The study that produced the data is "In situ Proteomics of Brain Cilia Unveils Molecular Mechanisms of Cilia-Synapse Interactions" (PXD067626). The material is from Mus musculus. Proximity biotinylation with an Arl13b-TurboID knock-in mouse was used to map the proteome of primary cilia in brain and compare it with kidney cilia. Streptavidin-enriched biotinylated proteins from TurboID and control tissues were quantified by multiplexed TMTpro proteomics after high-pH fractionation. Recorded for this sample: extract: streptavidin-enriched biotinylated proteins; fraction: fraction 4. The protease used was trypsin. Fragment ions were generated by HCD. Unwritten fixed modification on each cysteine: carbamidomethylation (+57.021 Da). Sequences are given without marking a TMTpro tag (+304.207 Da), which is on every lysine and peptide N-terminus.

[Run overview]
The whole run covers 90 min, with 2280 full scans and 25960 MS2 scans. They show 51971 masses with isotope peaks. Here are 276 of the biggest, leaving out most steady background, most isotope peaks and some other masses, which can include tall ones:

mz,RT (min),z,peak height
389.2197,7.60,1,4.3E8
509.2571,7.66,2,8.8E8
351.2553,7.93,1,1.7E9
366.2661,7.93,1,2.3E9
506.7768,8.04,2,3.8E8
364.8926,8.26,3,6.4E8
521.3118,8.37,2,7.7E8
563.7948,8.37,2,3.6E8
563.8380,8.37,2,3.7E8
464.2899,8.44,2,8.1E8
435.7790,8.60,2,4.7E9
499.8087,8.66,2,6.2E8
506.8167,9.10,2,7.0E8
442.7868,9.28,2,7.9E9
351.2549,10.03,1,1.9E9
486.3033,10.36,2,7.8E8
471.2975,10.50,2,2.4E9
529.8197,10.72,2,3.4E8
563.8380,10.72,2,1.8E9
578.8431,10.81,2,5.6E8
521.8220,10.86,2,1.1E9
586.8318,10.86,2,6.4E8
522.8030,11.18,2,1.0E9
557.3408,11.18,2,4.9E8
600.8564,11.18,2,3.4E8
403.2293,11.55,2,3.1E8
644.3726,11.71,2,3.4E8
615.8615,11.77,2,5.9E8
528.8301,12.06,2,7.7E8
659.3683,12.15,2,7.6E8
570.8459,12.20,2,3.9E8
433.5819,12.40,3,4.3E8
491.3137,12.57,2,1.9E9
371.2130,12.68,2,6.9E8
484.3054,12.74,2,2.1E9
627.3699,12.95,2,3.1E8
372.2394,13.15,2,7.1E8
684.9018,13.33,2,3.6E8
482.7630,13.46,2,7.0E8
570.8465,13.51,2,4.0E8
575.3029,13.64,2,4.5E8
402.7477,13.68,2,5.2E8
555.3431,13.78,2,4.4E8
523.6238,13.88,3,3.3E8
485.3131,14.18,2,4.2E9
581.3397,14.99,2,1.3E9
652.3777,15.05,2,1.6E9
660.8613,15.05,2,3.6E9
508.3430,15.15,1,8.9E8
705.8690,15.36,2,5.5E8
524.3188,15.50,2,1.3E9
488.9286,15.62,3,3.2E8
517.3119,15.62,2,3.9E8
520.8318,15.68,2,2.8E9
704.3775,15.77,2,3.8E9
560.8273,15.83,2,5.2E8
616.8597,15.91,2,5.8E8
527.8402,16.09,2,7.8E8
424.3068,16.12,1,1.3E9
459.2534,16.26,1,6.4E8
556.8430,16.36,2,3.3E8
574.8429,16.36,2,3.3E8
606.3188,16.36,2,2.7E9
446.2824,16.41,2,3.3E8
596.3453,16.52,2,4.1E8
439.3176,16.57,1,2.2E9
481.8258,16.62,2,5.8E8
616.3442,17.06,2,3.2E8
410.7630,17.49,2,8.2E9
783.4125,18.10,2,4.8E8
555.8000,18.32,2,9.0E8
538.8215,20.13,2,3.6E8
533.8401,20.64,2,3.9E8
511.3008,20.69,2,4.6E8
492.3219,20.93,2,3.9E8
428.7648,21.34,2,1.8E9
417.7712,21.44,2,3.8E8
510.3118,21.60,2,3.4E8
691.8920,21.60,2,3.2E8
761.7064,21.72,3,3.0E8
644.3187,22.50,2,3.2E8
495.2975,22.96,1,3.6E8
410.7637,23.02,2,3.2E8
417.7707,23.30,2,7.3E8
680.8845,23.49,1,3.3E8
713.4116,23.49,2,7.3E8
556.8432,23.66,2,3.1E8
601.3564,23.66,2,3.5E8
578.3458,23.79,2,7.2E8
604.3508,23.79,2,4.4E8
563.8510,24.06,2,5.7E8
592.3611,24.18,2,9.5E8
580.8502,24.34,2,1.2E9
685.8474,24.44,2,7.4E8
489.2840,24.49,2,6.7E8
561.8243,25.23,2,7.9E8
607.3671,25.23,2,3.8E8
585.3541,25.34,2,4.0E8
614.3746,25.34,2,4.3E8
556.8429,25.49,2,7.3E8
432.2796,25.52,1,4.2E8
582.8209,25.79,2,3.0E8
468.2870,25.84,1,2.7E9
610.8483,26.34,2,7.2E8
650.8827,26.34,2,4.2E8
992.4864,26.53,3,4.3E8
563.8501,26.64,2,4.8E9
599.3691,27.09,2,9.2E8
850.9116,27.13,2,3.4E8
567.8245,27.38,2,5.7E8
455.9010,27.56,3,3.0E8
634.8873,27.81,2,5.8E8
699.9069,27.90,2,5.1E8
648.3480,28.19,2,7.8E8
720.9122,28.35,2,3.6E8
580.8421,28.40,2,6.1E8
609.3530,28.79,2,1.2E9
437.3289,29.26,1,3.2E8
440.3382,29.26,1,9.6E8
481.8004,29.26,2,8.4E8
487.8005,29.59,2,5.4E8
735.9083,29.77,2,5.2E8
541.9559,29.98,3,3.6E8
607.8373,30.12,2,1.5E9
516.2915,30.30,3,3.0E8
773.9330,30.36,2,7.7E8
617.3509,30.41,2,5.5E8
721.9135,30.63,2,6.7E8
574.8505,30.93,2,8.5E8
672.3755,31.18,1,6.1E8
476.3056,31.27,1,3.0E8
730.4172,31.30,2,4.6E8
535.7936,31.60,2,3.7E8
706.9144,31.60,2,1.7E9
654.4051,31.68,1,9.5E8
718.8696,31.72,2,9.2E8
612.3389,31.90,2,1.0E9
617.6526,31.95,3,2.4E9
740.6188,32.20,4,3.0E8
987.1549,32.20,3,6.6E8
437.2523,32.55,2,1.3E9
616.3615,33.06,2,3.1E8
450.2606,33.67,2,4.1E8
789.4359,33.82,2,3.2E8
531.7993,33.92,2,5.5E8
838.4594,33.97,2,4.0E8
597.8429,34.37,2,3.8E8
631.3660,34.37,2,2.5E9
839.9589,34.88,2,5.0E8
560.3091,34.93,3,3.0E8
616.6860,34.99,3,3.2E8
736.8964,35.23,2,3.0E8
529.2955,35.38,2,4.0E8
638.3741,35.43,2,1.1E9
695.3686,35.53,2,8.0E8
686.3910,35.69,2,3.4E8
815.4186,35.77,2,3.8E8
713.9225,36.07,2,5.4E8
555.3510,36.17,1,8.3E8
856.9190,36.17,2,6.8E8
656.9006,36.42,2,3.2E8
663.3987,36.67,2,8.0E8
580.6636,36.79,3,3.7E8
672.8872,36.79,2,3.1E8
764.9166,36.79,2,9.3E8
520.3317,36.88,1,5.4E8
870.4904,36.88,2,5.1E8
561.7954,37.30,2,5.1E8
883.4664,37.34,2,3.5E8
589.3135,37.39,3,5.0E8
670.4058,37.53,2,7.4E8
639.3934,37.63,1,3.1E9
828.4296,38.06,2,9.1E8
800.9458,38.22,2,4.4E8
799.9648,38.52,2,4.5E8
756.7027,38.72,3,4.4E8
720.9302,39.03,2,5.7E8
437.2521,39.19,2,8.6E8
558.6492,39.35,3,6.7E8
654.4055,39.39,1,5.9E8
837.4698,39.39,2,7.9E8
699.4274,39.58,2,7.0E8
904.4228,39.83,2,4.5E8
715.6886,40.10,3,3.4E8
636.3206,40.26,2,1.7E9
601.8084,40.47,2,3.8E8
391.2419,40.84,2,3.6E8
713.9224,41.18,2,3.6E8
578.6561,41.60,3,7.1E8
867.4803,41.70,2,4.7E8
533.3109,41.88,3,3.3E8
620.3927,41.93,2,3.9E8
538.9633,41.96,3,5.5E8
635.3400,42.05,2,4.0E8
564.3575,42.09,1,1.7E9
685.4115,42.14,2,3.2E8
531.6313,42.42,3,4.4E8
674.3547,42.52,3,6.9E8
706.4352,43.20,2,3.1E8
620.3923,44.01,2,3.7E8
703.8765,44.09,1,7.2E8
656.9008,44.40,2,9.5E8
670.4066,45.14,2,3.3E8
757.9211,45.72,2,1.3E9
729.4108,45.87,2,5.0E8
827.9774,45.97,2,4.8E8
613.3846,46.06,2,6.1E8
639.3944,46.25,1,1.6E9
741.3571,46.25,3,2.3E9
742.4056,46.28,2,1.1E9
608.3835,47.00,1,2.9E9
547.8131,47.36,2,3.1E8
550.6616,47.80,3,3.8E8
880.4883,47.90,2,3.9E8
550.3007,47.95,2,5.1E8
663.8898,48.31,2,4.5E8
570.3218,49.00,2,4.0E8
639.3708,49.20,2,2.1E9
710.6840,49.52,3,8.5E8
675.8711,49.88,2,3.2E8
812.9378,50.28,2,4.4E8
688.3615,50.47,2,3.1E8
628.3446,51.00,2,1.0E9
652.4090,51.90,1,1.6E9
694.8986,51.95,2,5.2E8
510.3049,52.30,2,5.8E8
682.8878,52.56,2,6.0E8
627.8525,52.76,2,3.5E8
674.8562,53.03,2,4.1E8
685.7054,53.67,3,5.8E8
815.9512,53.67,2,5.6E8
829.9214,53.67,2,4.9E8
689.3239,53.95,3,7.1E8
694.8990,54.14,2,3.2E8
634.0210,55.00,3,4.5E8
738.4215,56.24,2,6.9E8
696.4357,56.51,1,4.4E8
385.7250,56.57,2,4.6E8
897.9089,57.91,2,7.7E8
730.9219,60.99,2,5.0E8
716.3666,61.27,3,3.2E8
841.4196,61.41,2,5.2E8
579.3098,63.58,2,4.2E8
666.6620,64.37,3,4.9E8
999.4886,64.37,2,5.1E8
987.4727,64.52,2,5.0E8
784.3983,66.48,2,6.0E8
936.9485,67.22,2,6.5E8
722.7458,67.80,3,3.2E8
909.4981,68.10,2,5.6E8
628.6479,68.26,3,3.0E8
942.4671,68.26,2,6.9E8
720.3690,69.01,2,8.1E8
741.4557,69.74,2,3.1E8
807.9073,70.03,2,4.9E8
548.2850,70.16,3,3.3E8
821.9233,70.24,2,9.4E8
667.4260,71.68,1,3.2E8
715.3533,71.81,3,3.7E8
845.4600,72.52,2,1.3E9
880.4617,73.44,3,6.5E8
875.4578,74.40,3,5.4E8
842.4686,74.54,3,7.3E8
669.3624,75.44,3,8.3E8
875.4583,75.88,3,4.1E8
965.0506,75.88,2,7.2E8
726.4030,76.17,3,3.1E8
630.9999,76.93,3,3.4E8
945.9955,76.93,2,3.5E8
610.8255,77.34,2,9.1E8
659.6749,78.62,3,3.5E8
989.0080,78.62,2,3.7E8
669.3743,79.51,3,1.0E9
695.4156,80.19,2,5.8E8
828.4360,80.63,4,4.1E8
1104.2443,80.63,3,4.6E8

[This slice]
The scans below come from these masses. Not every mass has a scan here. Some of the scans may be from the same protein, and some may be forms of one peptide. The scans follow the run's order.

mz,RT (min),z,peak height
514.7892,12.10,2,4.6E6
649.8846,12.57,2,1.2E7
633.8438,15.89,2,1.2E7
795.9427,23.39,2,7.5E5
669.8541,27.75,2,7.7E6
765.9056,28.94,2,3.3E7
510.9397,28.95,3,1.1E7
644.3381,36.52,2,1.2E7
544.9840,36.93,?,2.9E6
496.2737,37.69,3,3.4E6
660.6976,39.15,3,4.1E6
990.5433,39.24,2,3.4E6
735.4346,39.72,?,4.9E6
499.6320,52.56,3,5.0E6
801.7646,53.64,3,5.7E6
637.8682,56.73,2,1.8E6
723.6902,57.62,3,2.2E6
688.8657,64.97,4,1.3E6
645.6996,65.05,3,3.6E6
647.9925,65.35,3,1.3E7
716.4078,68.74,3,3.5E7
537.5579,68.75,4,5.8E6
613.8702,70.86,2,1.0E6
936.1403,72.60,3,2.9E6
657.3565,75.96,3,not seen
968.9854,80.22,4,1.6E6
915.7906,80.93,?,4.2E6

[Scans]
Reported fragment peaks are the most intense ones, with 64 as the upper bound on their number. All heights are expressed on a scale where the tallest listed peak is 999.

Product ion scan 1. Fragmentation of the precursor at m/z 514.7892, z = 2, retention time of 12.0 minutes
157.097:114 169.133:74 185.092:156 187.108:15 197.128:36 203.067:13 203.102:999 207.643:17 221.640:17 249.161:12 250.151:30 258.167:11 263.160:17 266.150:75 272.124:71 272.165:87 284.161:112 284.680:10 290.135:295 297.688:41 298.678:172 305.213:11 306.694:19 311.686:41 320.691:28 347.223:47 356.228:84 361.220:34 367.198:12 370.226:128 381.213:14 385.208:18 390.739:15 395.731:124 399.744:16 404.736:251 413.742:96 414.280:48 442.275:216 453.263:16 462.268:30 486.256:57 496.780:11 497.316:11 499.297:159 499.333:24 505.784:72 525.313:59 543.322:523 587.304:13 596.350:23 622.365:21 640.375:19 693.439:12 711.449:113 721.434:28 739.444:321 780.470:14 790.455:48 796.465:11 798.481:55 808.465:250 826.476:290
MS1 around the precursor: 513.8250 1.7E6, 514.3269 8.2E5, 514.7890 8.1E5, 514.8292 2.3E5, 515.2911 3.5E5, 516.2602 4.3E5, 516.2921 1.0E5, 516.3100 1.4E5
Best candidate: HTPVSPS [near certain, 98%]
Protein: Ankyrin-2 (Ank2, Q8C8R3)
Matched peaks:
y2: 203.10
b2: 543.32
b4: 739.44
y3: 290.14
b5: 826.48
b5-H2O²⁺: 404.74
b5-H2O: 808.47
b1: 442.28
y2-H2O: 185.09
b4²⁺: 370.23
a4: 711.45
internal PVS: 284.16
b5²⁺: 413.74
internal PVS-H2O: 266.15
internal PV-CO: 169.13
p-H2O²⁺: 505.78
y3-H2O: 272.12
b2-H2O: 525.31
y5: 486.26
a5: 798.48
a1: 414.28
internal PV: 197.13
b4-H2O²⁺: 361.22
b6²⁺: 462.27
b4-H2O: 721.43
b3-H2O: 622.37
b3: 640.38
internal TPVS: 385.21
b6-H2O²⁺: 453.26
internal VS: 187.11
internal PVSP: 381.21
y6: 587.30
intact tag: 305.21

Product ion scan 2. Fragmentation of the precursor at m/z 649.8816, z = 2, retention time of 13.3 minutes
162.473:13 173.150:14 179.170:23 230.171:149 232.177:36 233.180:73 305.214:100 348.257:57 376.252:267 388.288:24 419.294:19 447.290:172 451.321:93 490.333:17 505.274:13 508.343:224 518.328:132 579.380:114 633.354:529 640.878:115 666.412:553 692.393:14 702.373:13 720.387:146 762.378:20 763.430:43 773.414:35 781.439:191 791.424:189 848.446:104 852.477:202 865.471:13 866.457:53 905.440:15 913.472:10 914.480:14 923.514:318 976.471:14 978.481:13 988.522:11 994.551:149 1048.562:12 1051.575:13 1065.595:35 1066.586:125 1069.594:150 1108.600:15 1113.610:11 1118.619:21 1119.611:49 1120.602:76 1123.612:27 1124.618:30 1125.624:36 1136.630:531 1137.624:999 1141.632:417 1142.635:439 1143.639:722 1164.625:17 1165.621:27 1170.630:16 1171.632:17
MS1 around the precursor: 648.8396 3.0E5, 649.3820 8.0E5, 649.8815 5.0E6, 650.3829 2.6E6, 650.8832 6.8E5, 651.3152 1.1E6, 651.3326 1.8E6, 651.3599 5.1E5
Best candidate: AAADSAGK [near certain, 99%]
Protein: Ankyrin-2 (Ank2, Q8C8R3)
Matched peaks:
y4: 666.41
b4: 633.35
y7: 923.51
b1: 376.25
y2: 508.34
y6: 852.48
y5: 781.44
b6: 791.42
b2: 447.29
b5: 720.39
b3: 518.33
p-H2O²⁺: 640.88
y3: 579.38
b7: 848.45
intact tag: 305.21
y1: 451.32
a1: 348.26
y5-H2O: 763.43
b6-H2O: 773.41
a2: 419.29
a3: 490.33
a5: 692.39
b5-H2O: 702.37

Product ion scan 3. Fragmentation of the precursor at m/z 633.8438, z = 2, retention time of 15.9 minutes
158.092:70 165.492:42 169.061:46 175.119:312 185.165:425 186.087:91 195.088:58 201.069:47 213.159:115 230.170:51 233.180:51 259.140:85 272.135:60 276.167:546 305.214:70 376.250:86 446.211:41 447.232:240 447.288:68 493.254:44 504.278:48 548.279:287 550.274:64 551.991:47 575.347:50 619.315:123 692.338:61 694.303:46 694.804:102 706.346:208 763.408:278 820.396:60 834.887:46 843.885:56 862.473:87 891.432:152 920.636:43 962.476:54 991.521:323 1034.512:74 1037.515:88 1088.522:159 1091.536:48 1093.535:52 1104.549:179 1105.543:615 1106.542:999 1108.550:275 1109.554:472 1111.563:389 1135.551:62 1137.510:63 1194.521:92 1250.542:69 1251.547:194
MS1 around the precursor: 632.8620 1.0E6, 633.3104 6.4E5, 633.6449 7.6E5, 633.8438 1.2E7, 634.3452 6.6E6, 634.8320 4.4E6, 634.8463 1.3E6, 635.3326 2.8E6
Best candidate: AAQGMVETR [near certain, 99%]
Protein: Guanine nucleotide-binding protein subunit alpha-13 (Gna13, P27601)
Matched peaks:
y2: 276.17
b7: 991.52
y1: 175.12
b5: 763.41
y8: 891.43
b6: 862.47
b1: 376.25
y2-NH3: 259.14
y1-NH3: 158.09
intact tag: 305.21
b2: 447.29
y6: 692.34
y7: 820.40
b3: 575.35
y4: 504.28

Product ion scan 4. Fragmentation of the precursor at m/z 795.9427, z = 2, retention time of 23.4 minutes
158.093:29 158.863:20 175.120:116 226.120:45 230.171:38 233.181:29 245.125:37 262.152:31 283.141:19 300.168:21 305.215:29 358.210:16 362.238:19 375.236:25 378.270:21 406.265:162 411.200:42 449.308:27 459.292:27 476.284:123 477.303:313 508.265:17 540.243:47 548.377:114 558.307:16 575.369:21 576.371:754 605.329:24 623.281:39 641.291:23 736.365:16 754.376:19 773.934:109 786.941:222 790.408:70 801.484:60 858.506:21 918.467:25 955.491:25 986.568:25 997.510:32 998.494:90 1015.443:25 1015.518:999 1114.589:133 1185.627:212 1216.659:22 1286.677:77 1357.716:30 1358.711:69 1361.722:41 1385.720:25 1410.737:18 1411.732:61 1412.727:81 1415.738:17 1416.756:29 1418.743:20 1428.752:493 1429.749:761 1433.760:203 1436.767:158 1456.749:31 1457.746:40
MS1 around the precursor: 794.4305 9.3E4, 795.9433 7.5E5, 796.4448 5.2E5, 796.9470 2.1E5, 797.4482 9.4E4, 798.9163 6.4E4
Best candidate: TAVPQGQETLSR [near certain, 99%]
Protein: Ankyrin-2 (Ank2, Q8C8R3)
Matched peaks:
y9: 1015.52
b3: 576.37
b2: 477.30
p-H2O²⁺: 786.94
y11: 1185.63
b1: 406.27
y10: 1114.59
y4: 476.28
y1: 175.12
a3: 548.38
y9-NH3: 998.49
y7: 790.41
b5: 801.48
internal PQGQE: 540.24
internal PQ: 226.12
internal PQGQ: 411.20
y2-NH3: 245.13
y9-H2O: 997.51
y2: 262.15
y1-NH3: 158.09
intact tag: 305.22
b2-H2O: 459.29
a2: 449.31
b7: 986.57
y8: 918.47
y3: 375.24
y5: 605.33
internal PQGQET: 641.29
b9: 1216.66
a1: 378.27
b6: 858.51
internal PQG: 283.14
y9²⁺: 508.27
y3-NH3: 358.21

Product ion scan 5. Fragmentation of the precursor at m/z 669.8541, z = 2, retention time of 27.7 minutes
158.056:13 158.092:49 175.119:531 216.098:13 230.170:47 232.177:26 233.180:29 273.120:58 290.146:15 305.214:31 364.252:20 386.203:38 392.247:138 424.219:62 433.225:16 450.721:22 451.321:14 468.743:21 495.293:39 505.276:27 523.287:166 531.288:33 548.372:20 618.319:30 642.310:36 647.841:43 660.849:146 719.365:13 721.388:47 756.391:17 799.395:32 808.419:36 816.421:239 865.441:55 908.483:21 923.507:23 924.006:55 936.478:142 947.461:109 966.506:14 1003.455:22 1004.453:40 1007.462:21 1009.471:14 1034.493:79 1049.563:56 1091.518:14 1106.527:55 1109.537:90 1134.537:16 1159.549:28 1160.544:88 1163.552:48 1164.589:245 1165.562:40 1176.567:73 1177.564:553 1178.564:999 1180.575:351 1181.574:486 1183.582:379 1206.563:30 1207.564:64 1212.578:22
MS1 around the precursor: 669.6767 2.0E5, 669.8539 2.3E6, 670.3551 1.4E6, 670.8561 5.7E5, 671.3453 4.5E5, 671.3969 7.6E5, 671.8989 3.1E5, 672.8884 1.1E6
Best candidate: SMPTSGALDR [near certain, 99%]
Protein: Phosphoglucomutase-1 (Pgm1, Q9D0F9)
Matched peaks:
y1: 175.12
b9: 1164.59
y8: 816.42
b2: 523.29
p-H2O²⁺: 660.85
b7: 936.48
b1: 392.25
y9: 947.46
y2-NH3: 273.12
b8: 1049.56
b6: 865.44
y1-NH3: 158.09
b4: 721.39
a2: 495.29
y3-NH3: 386.20
b5: 808.42
y5: 531.29
y8-NH3: 799.40
intact tag: 305.21
y6: 618.32
b2-H2O: 505.28
a7: 908.48
a1: 364.25
y2: 290.15
internal SGA: 216.10
y7: 719.37

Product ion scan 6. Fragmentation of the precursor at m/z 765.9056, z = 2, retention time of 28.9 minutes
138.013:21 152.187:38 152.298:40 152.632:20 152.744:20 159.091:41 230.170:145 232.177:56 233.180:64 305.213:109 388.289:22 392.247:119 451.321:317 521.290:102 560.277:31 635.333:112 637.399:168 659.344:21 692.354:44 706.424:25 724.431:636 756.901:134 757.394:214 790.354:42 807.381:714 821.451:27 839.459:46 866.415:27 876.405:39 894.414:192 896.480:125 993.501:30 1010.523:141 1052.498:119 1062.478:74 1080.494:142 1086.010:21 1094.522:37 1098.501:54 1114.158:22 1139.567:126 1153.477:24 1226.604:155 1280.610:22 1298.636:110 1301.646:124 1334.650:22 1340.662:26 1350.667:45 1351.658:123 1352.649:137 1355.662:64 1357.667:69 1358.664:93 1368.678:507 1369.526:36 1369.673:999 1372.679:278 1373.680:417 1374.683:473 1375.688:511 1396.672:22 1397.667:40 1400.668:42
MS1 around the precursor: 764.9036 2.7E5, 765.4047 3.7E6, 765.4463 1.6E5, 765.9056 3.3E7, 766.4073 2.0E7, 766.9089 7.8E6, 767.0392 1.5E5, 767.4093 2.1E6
Best candidate: SENGDSWK [near certain, 99%]
Protein: Ankyrin-2 (Ank2, Q8C8R3)
Matched peaks:
b5: 807.38
y3: 724.43
y1: 451.32
p-NH3²⁺: 757.39
b6: 894.41
y2: 637.40
b7: 1080.49
y6: 1010.52
p-H2O²⁺: 756.90
y7: 1139.57
y5: 896.48
a7: 1052.50
b1: 392.25
b3: 635.33
intact tag: 305.21
b2: 521.29
b7-H2O: 1062.48
y4: 839.46
b4: 692.35
b5-NH3: 790.35
immonium W: 159.09
b6-H2O: 876.41
y6-NH3: 993.50
y4-H2O: 821.45
a6: 866.42
y3-H2O: 706.42

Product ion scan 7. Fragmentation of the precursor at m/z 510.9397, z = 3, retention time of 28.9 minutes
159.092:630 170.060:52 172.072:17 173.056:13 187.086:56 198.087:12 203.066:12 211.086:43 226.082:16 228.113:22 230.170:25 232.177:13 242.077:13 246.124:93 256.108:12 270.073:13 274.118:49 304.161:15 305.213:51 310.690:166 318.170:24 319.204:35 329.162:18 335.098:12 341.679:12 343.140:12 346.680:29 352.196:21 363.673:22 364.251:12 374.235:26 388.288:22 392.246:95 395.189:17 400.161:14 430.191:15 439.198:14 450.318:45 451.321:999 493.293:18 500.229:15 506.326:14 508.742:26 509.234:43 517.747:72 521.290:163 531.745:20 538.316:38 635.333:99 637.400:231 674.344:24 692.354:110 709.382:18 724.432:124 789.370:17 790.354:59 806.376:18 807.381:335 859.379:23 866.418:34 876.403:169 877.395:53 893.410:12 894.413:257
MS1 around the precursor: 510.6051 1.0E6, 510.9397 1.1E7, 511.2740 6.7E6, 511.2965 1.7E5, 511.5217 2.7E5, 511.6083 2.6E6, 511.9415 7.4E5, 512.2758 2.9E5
The same neutral mass as scan 6, at another charge and at about the same time. Shared peaks include that scan's b2, b3, b4, b5, b6, y1, y2 and y3.
Best candidate: SENGDSWK [near certain, 99%]
Protein: Ankyrin-2 (Ank2, Q8C8R3)
Matched peaks:
y1: 451.32
immonium W: 159.09
b5: 807.38
b6: 894.41
y2: 637.40
b6-H2O: 876.40
y2-NH3²⁺: 310.69
b2: 521.29
y3: 724.43
b4: 692.35
b3: 635.33
b1: 392.25
internal SW-CO: 246.12
b5-NH3: 790.35
b6-NH3: 877.40
intact tag: 305.21
internal SW: 274.12
y2²⁺: 319.20
a6: 866.42
b4-H2O: 674.34
a2: 493.29
b5-H2O: 789.37
internal NG: 172.07
internal GD: 173.06
a1: 364.25
internal DS: 203.07
internal SW-H2O: 256.11

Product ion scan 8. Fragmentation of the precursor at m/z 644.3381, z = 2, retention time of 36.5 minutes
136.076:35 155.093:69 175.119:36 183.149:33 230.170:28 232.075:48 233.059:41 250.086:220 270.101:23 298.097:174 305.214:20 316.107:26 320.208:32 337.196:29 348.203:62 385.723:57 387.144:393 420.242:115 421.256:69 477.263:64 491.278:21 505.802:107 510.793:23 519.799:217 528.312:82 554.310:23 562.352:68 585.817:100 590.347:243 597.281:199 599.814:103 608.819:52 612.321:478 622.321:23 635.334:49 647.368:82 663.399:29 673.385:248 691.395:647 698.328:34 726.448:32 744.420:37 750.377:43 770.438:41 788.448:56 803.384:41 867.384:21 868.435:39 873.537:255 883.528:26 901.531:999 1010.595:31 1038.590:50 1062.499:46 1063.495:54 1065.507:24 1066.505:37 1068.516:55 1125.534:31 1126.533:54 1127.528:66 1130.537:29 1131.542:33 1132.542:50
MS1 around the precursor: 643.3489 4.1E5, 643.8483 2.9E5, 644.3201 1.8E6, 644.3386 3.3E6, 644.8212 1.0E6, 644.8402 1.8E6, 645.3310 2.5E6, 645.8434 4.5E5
Best candidate: DGLTPLHCA [near certain, 99%]
Protein: Ankyrin-2 (Ank2, Q8C8R3) (or a close relative)
Matched peaks:
b6: 901.53
b4: 691.40
y3: 387.14
a6: 873.54
b4-H2O: 673.39
b3: 590.35
y2: 250.09
b7²⁺: 519.80
y5: 597.28
internal HC: 298.10
b1: 420.24
b8²⁺: 599.81
a3: 562.35
b2: 477.26
internal PLH: 348.20
b5: 788.45
b7: 1038.59
p-H2O²⁺: 635.33
y2-H2O: 232.08
b5-H2O: 770.44
y8: 868.44
y6: 698.33
a7: 1010.60
a4: 663.40
b6-H2O: 883.53
b7-H2O²⁺: 510.79
internal HC-CO: 270.10
intact tag: 305.21

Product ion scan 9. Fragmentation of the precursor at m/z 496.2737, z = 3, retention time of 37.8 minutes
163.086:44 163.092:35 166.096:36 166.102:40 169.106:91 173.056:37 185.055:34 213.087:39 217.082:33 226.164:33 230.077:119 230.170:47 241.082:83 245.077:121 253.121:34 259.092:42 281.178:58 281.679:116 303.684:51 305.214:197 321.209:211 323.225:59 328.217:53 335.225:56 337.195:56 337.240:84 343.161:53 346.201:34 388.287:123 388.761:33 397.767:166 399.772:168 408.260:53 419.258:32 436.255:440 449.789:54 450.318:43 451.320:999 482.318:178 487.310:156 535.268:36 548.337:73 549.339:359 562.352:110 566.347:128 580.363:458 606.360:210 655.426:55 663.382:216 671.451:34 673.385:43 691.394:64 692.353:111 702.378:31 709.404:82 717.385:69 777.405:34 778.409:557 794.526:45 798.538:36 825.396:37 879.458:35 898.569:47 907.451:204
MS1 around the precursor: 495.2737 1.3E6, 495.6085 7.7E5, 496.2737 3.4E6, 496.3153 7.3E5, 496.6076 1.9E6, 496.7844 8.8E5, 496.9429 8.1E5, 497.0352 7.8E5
Best candidate: MLGGDEEK [near certain, 99%]
Protein: Complexin-1 (Cplx1, P63040)
Matched peaks:
y1: 451.32
b5: 778.41
y2: 580.36
b1: 436.26
b2: 549.34
b4: 663.38
b3: 606.36
b6: 907.45
intact tag: 305.21
internal DE: 245.08
internal GGD: 230.08
y2-H2O²⁺: 281.68
y2-H2O: 562.35
internal EE-H2O: 241.08
y3: 709.40
y3-H2O: 691.39
a1: 408.26
internal LGGD: 343.16
internal EE: 259.09
internal GD: 173.06
a6: 879.46
y3-H2O²⁺: 346.20
internal DE-CO: 217.08
y1²⁺: 226.16

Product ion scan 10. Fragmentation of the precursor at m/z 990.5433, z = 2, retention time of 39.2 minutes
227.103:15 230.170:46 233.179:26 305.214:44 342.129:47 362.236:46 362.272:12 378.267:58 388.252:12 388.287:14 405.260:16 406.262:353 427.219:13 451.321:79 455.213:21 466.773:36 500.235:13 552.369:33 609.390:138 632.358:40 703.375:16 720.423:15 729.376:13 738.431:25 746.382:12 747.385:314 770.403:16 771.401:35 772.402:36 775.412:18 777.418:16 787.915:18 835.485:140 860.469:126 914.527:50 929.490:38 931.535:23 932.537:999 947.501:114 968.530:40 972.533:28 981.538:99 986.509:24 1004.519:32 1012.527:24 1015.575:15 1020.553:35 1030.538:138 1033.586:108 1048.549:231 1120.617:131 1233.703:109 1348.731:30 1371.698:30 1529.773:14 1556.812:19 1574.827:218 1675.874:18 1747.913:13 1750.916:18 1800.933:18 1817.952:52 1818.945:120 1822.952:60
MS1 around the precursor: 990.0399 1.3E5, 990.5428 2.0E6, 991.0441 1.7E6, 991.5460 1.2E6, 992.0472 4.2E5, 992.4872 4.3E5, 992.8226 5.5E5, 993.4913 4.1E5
Best candidate: TPEDISTPPEGTK [near certain, 99%]
Protein: Ankyrin-2 (Ank2, Q8C8R3)
Matched peaks:
y6: 932.54
b1: 406.26
b4: 747.39
b7: 1048.55
y12: 1574.83
y5: 835.49
y3: 609.39
b7-H2O: 1030.54
y8: 1120.62
b5: 860.47
b6: 947.50
y9: 1233.70
y7: 1033.59
p-H2O²⁺: 981.54
y1: 451.32
a1: 378.27
y6-H2O: 914.53
internal PED: 342.13
intact tag: 305.21
b3: 632.36
b6-H2O: 929.49
y6²⁺: 466.77
a7: 1020.55
y2: 552.37
y10: 1348.73
b10: 1371.70
y4: 738.43
internal PEDI: 455.21
y12-H2O: 1556.81
y12²⁺: 787.92
internal PE: 227.10
y7-H2O: 1015.58
y4-H2O: 720.42
b12: 1529.77
b4-H2O: 729.38

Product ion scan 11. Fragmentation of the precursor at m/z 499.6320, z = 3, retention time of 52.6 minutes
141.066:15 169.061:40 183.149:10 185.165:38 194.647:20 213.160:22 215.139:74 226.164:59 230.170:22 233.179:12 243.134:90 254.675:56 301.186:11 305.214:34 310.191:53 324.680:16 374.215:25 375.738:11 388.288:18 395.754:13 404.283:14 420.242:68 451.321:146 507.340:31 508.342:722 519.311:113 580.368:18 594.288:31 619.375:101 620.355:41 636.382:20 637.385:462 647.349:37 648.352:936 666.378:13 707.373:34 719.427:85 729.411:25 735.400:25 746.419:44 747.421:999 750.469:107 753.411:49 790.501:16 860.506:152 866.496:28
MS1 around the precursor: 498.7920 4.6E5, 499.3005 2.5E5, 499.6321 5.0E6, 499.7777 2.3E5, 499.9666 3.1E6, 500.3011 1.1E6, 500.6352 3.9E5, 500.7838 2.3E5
Best candidate: DVEVLEGK [near certain, 99%]
Protein: Ankyrin-2 (Ank2, Q8C8R3)
Matched peaks:
b4: 747.42
b3: 648.35
y2: 508.34
y3: 637.39
b5: 860.51
y1: 451.32
b2: 519.31
y4: 750.47
y3-H2O: 619.38
internal LE: 243.13
a4: 719.43
internal LE-CO: 215.14
b1: 420.24
y1²⁺: 226.16
y2²⁺: 254.68
y3-H2O²⁺: 310.19
a3: 620.36
internal VL-CO: 185.17
intact tag: 305.21
b4-H2O: 729.41
internal VL: 213.16
y4²⁺: 375.74

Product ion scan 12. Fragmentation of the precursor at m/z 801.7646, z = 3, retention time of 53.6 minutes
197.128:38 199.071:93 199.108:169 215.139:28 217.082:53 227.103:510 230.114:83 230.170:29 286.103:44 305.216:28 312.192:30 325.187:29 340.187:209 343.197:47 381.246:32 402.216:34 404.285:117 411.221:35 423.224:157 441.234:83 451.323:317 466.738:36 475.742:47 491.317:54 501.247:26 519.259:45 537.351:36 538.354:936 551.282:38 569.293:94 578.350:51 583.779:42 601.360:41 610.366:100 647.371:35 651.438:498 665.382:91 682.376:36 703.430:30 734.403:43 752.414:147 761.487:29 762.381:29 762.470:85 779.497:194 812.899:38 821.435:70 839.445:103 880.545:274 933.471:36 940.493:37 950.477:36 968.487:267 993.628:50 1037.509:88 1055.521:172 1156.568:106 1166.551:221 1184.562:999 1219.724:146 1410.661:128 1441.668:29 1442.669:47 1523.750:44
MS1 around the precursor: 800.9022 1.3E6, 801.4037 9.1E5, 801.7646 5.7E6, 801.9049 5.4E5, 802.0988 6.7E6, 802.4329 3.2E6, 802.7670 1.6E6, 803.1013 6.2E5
Best candidate: VSSSSSESEPELTQLSK [near certain, 99%]
Protein: Ankyrin-2 (Ank2, Q8C8R3)
Matched peaks:
b9: 1184.56
y2: 538.35
internal EP: 227.10
y3: 651.44
y1: 451.32
y5: 880.55
b7: 968.49
b9-H2O: 1166.55
internal PEL: 340.19
y4: 779.50
b8: 1055.52
internal EP-CO: 199.11
b5: 752.41
y8: 1219.72
b11: 1410.66
b1: 404.29
a9: 1156.57
b6: 839.45
y8²⁺: 610.37
internal PELTQ: 569.29
internal SE-H2O: 199.07
b4: 665.38
b8-H2O: 1037.51
y4-NH3: 762.47
internal TQ: 230.11
internal PELT: 441.23
b6-H2O: 821.44
b2: 491.32
internal SE: 217.08
b3: 578.35
y6: 993.63
internal LTQ: 343.20
b12: 1523.75
b5-H2O: 734.40
y8-H2O²⁺: 601.36
internal LT-H2O: 197.13
a7: 940.49
b7-H2O: 950.48
internal PELTQL: 682.38
b4-H2O: 647.37
y4-H2O²⁺: 381.25
internal LTQ-H2O: 325.19
y4-H2O: 761.49
internal LT: 215.14
intact tag: 305.22

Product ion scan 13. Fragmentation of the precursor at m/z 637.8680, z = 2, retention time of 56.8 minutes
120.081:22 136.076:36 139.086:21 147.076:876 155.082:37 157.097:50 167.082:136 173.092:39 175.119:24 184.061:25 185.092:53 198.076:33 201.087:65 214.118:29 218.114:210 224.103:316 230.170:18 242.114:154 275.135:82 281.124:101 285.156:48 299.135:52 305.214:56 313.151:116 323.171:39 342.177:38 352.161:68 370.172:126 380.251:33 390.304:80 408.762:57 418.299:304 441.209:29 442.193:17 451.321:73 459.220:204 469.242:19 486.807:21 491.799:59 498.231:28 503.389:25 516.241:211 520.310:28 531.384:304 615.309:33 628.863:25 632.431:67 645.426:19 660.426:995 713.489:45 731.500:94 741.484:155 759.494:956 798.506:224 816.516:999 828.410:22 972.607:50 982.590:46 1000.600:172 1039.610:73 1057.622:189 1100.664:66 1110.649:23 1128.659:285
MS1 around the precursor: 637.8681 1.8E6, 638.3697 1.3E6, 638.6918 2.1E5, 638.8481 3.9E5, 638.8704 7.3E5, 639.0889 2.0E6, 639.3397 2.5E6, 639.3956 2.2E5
Best candidate: LIEVGPSGAQ [near certain, 99%]
Protein: Ankyrin-2 (Ank2, Q8C8R3)
Matched peaks:
b5: 816.52
b3: 660.43
b4: 759.49
y1: 147.08
internal GPS-H2O: 224.10
b2: 531.38
b1: 418.30
b9: 1128.66
b5-H2O: 798.51
y6: 516.24
y2: 218.11
y5: 459.22
b8: 1057.62
b7: 1000.60
b4-H2O: 741.48
internal GPS: 242.11
internal PS-H2O: 167.08
internal PSGA: 313.15
a4: 731.50
y3: 275.14
a1: 390.30
b8-H2O: 1039.61
a3: 632.43
a9: 1100.66
y2-NH3: 201.09
intact tag: 305.21
internal PS: 185.09
internal GPSG: 299.14
internal VG: 157.10
a7: 972.61
b7-H2O: 982.59
internal GP: 155.08
y7: 615.31
y5-H2O: 441.21
y6-H2O: 498.23
a2: 503.39
p-H2O²⁺: 628.86
b9-H2O: 1110.65
y5-NH3: 442.19

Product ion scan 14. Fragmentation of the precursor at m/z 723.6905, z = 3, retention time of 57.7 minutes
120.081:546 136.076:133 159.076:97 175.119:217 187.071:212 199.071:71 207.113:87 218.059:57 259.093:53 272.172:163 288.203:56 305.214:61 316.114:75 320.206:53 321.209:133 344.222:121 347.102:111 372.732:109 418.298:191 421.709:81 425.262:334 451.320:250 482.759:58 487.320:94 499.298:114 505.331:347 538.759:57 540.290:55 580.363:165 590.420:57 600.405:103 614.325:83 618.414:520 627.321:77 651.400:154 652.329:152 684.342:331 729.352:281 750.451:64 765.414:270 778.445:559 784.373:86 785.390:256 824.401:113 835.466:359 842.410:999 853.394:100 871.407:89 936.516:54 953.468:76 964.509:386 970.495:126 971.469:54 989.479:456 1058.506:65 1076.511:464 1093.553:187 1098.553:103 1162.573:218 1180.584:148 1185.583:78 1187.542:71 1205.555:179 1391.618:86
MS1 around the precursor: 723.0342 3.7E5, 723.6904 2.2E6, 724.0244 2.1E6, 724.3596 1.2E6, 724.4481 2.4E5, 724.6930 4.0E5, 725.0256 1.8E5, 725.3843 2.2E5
Best candidate: LSLCGEESFGTGSDHIR [near certain, 99%]
Protein: Phosphoglucomutase-1 (Pgm1, Q9D0F9)
Matched peaks:
y8: 842.41
b4: 778.45
immonium F: 120.08
b3: 618.41
y10: 1076.51
y9: 989.48
b6: 964.51
b5: 835.47
b2: 505.33
y3: 425.26
y6: 684.34
y7: 785.39
b8-H2O: 1162.57
y1: 175.12
internal GE: 187.07
b1: 418.30
b7: 1093.55
y11: 1205.56
b8: 1180.58
y8-H2O: 824.40
internal CGE: 347.10
b3-H2O: 600.41
internal GT: 159.08
b2-H2O: 487.32
y13: 1391.62
y8²⁺: 421.71
y5: 627.32
internal GEE: 316.11
y11-H2O: 1187.54
y10-H2O: 1058.51
a4: 750.45
intact tag: 305.21
y10²⁺: 538.76
internal CG: 218.06
a3: 590.42
y2: 288.20
y4: 540.29
y9-H2O: 971.47
a6: 936.52
internal EE: 259.09

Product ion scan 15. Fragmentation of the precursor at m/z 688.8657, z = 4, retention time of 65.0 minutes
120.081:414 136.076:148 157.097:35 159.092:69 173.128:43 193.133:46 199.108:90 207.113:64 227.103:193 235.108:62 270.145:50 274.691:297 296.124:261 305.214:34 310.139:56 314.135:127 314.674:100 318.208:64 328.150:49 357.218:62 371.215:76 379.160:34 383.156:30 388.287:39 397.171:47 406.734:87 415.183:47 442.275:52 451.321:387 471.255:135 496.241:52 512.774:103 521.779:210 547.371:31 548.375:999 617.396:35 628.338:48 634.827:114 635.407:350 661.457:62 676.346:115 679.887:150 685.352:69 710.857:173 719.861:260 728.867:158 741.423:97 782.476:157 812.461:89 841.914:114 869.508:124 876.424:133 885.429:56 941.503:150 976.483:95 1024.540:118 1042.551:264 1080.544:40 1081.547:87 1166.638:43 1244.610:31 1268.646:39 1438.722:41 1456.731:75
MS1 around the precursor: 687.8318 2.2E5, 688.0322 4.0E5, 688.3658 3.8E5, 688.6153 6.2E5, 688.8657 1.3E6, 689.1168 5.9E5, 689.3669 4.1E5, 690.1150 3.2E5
Best candidate: HEGLAETPETSPESLSFSPK with an M+1 precursor [near certain, 99%]
Protein: Ankyrin-2 (Ank2, Q8C8R3)
Matched peaks:
y2: 548.38
immonium F: 120.08
y1: 451.32
y3: 635.41
y2²⁺: 274.69
b7: 1042.55
internal SPE-H2O: 296.12
b11-H2O²⁺: 719.86
b7²⁺: 521.78
internal PE: 227.10
b11²⁺: 728.87
y4: 782.48
b6: 941.50
b6²⁺: 471.26
b14-H2O²⁺: 876.42
internal SPE: 314.14
y5: 869.51
b7-H2O: 1024.54
b10-H2O²⁺: 676.35
b13²⁺: 841.91
b9²⁺: 634.83
b7-H2O²⁺: 512.77
b3²⁺: 314.67
b4: 741.42
b16-H2O²⁺: 976.48
internal TP: 199.11
b5: 812.46
b5²⁺: 406.73
b4²⁺: 371.22
b11: 1456.73
b10²⁺: 685.35
internal SF-CO: 207.11
y3²⁺: 318.21
internal SF: 235.11
b14²⁺: 885.43
internal ETP-H2O: 310.14
b1: 442.28
internal ETP: 328.15
b3: 628.34
internal PETS: 415.18
b11-H2O: 1438.72
b9: 1268.65
y3-H2O: 617.40
intact tag: 305.21

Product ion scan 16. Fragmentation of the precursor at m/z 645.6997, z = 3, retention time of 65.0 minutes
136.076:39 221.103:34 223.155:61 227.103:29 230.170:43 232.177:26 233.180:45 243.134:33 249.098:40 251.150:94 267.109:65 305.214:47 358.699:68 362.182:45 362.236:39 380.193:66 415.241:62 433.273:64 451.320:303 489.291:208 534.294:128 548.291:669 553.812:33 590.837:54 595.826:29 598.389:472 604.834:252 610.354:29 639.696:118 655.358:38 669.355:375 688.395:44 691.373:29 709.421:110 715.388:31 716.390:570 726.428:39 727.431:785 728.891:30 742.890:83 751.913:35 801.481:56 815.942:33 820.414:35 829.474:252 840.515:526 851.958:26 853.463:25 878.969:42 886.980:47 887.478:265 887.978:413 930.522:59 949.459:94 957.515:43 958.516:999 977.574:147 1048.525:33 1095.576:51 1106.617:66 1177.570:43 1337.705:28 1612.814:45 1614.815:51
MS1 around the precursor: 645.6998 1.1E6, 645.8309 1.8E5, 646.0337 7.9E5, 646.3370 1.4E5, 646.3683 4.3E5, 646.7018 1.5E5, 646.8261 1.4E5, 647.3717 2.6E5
Best candidate: GAGPEIEHLEFK [near certain, 99%]
Protein: Ras-specific guanine nucleotide-releasing factor 1 (Rasgrf1, P27671)
Matched peaks:
b7: 958.52
y3: 727.43
b8²⁺: 548.29
b5: 716.39
y4: 840.52
y2: 598.39
b10²⁺: 669.36
y1: 451.32
b9²⁺: 604.83
b6: 829.47
y5²⁺: 489.29
y5: 977.57
p-H2O³⁺: 639.70
y3-H2O: 709.42
internal HL: 251.15
b11²⁺: 742.89
y6: 1106.62
internal IEH: 380.19
internal EH: 267.11
b2: 433.27
internal HL-CO: 223.16
a7: 930.52
a6: 801.48
b8: 1095.58
intact tag: 305.21
internal IEH-H2O: 362.18
a5: 688.40
internal EH-H2O: 249.10
b1: 362.24
y10²⁺: 751.91
internal EI: 243.13
y6²⁺: 553.81
b9-H2O²⁺: 595.83
internal PE: 227.10
y7²⁺: 610.35
b10: 1337.71

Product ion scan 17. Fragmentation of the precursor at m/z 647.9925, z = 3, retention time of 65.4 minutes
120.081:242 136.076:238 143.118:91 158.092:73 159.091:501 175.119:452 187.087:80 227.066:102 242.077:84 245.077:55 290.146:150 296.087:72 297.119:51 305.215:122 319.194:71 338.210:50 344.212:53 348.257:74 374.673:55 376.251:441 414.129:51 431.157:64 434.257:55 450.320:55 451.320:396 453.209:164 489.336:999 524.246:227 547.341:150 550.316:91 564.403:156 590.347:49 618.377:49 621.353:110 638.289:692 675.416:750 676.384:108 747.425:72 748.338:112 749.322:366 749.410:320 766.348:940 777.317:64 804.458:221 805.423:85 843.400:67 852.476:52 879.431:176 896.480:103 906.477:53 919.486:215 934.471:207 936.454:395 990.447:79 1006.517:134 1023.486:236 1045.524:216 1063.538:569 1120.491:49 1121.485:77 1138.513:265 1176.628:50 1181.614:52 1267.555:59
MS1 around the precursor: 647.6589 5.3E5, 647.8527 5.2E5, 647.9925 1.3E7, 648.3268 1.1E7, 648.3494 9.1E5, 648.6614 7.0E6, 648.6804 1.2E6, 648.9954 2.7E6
Best candidate: ALWEDSGIQNAYDR [near certain, 99%]
Protein: Guanine nucleotide-binding protein subunit alpha-13 (Gna13, P27601)
Matched peaks:
b2: 489.34
y6: 766.35
b3: 675.42
y5: 638.29
b7: 1063.54
immonium W: 159.09
y1: 175.12
b1: 376.25
y8: 936.45
y6-NH3: 749.32
y10: 1138.51
immonium Y: 136.08
y9: 1023.49
y4: 524.25
b4: 804.46
b7-H2O: 1045.52
b5: 919.49
y7: 879.43
y3: 453.21
y2: 290.15
b6: 1006.52
intact tag: 305.22
y6-H2O: 748.34
internal ED-H2O: 227.07
y10-NH3: 1121.49
a1: 348.26
y1-NH3: 158.09
internal WED: 431.16
y11: 1267.56
y6-H2O²⁺: 374.67
internal ED: 245.08
b8: 1176.63

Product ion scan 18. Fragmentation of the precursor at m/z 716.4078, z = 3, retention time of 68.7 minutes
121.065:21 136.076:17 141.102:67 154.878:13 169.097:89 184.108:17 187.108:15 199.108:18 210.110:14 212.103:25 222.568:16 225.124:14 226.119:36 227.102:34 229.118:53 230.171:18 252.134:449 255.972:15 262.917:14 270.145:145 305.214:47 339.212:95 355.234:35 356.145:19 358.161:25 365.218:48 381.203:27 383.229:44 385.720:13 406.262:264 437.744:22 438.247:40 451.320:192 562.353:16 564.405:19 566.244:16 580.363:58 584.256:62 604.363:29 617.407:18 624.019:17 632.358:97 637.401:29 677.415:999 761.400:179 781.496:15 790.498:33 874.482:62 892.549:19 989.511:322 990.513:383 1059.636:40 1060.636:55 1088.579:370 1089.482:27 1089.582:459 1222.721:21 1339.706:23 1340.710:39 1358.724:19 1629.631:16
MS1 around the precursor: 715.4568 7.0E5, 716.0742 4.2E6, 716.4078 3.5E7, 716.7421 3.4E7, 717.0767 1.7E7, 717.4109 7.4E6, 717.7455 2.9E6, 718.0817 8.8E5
Best candidate: TPEEIDVPATIPEK [near certain, 99%]
Protein: Ras-specific guanine nucleotide-releasing factor 1 (Rasgrf1, P27671)
Matched peaks:
y3: 677.42
b7+i: 1089.58
internal PAT-H2O: 252.13
b6+i: 990.51
b7: 1088.58
b6: 989.51
b1: 406.26
y1: 451.32
b4: 761.40
internal PAT: 270.15
b3: 632.36
y3²⁺: 339.21
internal PA: 169.10
internal PA-CO: 141.10
internal PEEID: 584.26
b5: 874.48
y2: 580.36
internal ID: 229.12
intact tag: 305.21
internal PATI: 383.23
y7: 1059.64
internal PE: 227.10
y4: 790.50
a3: 604.36
internal EID: 358.16
b10-H2O: 1339.71
internal PEE: 356.15
internal PE-CO: 199.11
y2-H2O: 562.35

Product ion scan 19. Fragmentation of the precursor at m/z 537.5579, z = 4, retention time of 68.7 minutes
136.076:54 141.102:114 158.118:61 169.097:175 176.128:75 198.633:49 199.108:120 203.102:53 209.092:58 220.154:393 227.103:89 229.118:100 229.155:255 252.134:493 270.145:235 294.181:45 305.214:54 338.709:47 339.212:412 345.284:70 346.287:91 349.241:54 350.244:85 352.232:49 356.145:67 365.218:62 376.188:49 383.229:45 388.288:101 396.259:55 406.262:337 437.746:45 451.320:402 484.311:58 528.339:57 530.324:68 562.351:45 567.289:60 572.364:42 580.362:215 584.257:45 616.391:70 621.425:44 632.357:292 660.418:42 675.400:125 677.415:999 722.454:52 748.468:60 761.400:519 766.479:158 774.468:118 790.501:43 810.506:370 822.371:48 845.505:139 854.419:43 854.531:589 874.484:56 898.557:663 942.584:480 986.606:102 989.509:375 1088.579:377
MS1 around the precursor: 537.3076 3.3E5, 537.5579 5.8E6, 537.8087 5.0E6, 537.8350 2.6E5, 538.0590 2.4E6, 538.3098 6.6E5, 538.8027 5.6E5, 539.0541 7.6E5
The same neutral mass as scan 18, at another charge and at about the same time. Shared peaks include scan 18's b5, b6, b7, y1, y2, y3, y3²⁺ and y4.
Best candidate: TPEEIDVPATIPEK [near certain, 99%]
Protein: Ras-specific guanine nucleotide-releasing factor 1 (Rasgrf1, P27671)
Matched peaks:
y3: 677.42
b4: 761.40
internal PAT-H2O: 252.13
y3²⁺: 339.21
y1: 451.32
b7: 1088.58
b6: 989.51
b1: 406.26
b3: 632.36
internal PAT: 270.15
y2: 580.36
y7²⁺: 530.32
internal PEE: 356.15
b5: 874.48
intact tag: 305.21
internal PEEID: 584.26
y2-H2O: 562.35
internal PATI: 383.23
y4: 790.50

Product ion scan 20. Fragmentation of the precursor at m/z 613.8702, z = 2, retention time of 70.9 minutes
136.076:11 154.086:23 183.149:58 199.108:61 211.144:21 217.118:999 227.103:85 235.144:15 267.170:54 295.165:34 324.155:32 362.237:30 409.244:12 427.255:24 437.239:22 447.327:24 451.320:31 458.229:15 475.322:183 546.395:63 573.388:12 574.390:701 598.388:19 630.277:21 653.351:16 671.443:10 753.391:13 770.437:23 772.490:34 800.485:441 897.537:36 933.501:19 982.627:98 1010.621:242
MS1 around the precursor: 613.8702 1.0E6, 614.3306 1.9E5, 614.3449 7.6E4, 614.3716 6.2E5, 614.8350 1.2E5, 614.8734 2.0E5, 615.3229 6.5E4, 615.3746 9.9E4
Best candidate: GLVPEPLPT [near certain, 99%]
Protein: Ankyrin-2 (Ank2, Q8C8R3)
Matched peaks:
y2: 217.12
b3: 574.39
b5: 800.49
b7: 1010.62
b2: 475.32
a7: 982.63
internal PE: 227.10
a3: 546.40
y2-H2O: 199.11
internal PL-CO: 183.15
b6: 897.54
a5: 772.49
internal PEP: 324.16
b1: 362.24
a2: 447.33
y4: 427.26
internal PEPL: 437.24
internal PL: 211.14
y6: 653.35
y4-H2O: 409.24
b4: 671.44

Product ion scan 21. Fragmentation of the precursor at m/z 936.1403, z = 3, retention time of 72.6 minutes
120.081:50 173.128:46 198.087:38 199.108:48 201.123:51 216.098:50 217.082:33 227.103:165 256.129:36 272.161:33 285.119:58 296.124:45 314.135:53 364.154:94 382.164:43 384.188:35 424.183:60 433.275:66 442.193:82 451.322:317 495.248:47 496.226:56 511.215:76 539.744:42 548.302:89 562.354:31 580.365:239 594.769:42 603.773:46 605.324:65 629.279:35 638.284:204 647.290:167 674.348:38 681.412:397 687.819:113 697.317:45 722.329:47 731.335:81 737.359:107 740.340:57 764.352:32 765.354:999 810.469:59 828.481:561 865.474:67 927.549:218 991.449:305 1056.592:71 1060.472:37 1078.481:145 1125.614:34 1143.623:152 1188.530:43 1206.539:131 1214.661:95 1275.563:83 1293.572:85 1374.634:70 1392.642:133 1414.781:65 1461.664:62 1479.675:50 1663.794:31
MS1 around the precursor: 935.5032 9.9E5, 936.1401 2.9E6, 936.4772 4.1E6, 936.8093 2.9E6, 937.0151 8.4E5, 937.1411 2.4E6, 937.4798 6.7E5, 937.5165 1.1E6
Best candidate: QDGCPESQSVSLASEVFTEK [near certain, 99%]
Protein: Ankyrin-2 (Ank2, Q8C8R3)
Matched peaks:
b4: 765.35
y4: 828.48
y3: 681.41
y1: 451.32
b6: 991.45
y2: 580.37
y5: 927.55
internal PE: 227.10
y7: 1143.62
b7: 1078.48
b10: 1392.64
b8: 1206.54
a4: 737.36
y8: 1214.66
b2: 548.30
b9: 1293.57
b9-H2O: 1275.56
internal PESQ: 442.19
y6: 1056.59
b10-H2O: 1374.63
b1: 433.28
b3: 605.32
y10: 1414.78
b11-H2O: 1461.66
y4-H2O: 810.47
internal PES: 314.14
internal SL: 201.12
b11: 1479.68
internal SQ: 216.10
immonium F: 120.08
internal PE-CO: 199.11
internal SL-CO: 173.13
internal PES-H2O: 296.12
b8-H2O: 1188.53
internal SQ-H2O: 198.09
b7-H2O: 1060.47
y7-H2O: 1125.61
internal ES: 217.08
internal SLA: 272.16
b13: 1663.79
y2-H2O: 562.35

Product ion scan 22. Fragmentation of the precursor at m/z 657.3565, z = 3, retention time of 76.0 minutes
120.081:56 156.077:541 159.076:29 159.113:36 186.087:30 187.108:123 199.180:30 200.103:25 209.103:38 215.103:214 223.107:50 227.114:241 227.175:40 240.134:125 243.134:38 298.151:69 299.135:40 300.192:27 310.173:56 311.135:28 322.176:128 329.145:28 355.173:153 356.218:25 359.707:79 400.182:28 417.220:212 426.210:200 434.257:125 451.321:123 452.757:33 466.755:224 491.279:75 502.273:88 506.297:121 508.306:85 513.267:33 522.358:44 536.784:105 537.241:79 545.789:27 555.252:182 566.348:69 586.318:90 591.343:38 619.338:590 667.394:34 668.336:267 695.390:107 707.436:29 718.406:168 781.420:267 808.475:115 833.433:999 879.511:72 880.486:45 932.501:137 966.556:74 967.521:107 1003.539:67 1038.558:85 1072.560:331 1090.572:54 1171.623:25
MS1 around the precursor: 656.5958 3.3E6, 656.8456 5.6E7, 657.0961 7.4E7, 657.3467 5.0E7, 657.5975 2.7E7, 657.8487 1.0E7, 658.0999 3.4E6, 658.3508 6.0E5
Best candidate: EGQVDVASVLLEAGAAH [near certain, 99%]
Protein: Ankyrin-2 (Ank2, Q8C8R3)
Matched peaks:
b5: 833.43
b3: 619.34
y1: 156.08
b8-H2O: 1072.56
y7: 668.34
y8: 781.42
y2: 227.11
internal VD: 215.10
y5: 426.21
y6: 555.25
b4: 718.41
y4: 355.17
b6: 932.50
b1: 434.26
internal SV: 187.11
y10: 967.52
y11: 1038.56
y6-H2O: 537.24
b2: 491.28
y3: 298.15
b7: 1003.54
b8: 1090.57
y9: 880.49
internal LL: 227.18
y2-H2O: 209.10
internal LE: 243.13
a3: 591.34
internal SV-CO: 159.11
internal LL-CO: 199.18
internal GQ: 186.09
internal AS: 159.08
internal GQVD: 400.18
internal EAGA: 329.15
internal SVL: 300.19
b9-H2O: 1171.62
internal AGA: 200.10
internal LLE: 356.22

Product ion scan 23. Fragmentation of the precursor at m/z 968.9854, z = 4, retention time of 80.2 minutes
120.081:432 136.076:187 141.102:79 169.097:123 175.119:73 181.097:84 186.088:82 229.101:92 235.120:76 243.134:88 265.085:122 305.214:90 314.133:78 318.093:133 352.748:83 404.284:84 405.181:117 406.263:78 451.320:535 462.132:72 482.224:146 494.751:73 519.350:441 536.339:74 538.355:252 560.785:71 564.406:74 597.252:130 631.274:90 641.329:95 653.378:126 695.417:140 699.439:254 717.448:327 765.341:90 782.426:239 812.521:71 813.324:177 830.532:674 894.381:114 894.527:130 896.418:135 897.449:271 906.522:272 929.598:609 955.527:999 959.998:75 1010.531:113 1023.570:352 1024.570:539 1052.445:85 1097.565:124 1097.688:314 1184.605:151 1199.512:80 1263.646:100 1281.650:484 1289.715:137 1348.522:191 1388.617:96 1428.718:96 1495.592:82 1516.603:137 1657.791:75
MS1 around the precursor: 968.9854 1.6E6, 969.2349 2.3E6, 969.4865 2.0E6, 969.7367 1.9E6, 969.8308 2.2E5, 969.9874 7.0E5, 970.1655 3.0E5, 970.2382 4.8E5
Best candidate: TLPTLVPAPPSAEDESAFSDDFPSSLDEDSK [near certain, 99%]
Protein: Ankyrin-2 (Ank2, Q8C8R3)
Matched peaks:
b5: 830.53
b6: 929.60
y1: 451.32
y9: 1281.65
b2: 519.35
immonium F: 120.08
b4: 717.45
b8: 1097.69
y5: 897.45
b4-H2O: 699.44
y2: 538.36
y4: 782.43
y8: 1184.61
internal PPSAE: 482.22
internal SDD: 318.09
internal PPSAED: 597.25
y3: 653.38
y7: 1097.57
internal PA: 169.10
y6: 1010.53
y9-H2O: 1263.65
y10: 1428.72
y23²⁺: 1388.62
y9²⁺: 641.33
intact tag: 305.21
internal PA-CO: 141.10
b1: 406.26
b5-H2O: 812.52

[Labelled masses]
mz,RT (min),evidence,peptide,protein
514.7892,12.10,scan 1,HTPVSPS,Ank2
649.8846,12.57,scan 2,AAADSAGK,Ank2
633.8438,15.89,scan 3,AAQGMVETR,Gna13
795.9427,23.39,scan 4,TAVPQGQETLSR,Ank2
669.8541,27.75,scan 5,SMPTSGALDR,Pgm1
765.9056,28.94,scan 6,SENGDSWK,Ank2
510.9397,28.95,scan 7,SENGDSWK,Ank2
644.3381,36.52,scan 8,DGLTPLHCA,Ank2 (or a close relative)
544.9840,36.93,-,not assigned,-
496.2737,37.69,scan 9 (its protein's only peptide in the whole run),MLGGDEEK,Cplx1 (rests on one peptide)
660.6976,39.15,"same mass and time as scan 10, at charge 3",TPEDISTPPEGTK,Ank2
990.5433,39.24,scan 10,TPEDISTPPEGTK,Ank2
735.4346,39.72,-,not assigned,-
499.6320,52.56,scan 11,DVEVLEGK,Ank2
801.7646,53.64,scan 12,VSSSSSESEPELTQLSK,Ank2
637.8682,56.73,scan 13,LIEVGPSGAQ,Ank2
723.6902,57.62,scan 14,LSLCGEESFGTGSDHIR,Pgm1
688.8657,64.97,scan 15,HEGLAETPETSPESLSFSPK with an M+1 precursor,Ank2
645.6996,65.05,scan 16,GAGPEIEHLEFK,Rasgrf1
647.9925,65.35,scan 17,ALWEDSGIQNAYDR,Gna13
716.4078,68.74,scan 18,TPEEIDVPATIPEK,Rasgrf1
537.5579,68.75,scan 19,TPEEIDVPATIPEK,Rasgrf1
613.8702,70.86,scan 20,GLVPEPLPT,Ank2
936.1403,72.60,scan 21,QDGCPESQSVSLASEVFTEK,Ank2
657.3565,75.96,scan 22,EGQVDVASVLLEAGAAH,Ank2
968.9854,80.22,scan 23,TLPTLVPAPPSAEDESAFSDDFPSSLDEDSK,Ank2
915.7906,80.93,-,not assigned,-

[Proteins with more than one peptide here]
- Scans 1, 2, 4, 6, 7, 8, 10, 11, 12, 13, 15, 20, 21, 22 and 23: 14 peptides of Ankyrin-2 (Ank2, Q8C8R3). These scans cover residues 298-306, 540-556, 587-594, 1030-1039, 1066-1073, 1339-1346, 1709-1717, 1803-1809, 2196-2215, 2286-2305, 2619-2635, 3261-3291, 3324-3335 and 3739-3751 of its 3898 residues. 1 of the peptides could also come from a close relative.
- Scans 3 and 17: 2 peptides of Guanine nucleotide-binding protein subunit alpha-13 (Gna13, P27601). These scans cover residues 132-140 and 151-164 of its 377 residues.
- Scans 5 and 14: 2 peptides of Phosphoglucomutase-1 (Pgm1, Q9D0F9). These scans cover residues 334-343 and 371-387 of its 562 residues.
- Scans 16, 18 and 19: 2 peptides of Ras-specific guanine nucleotide-releasing factor 1 (Rasgrf1, P27671). These scans cover residues 542-553 and 798-811 of its 1262 residues.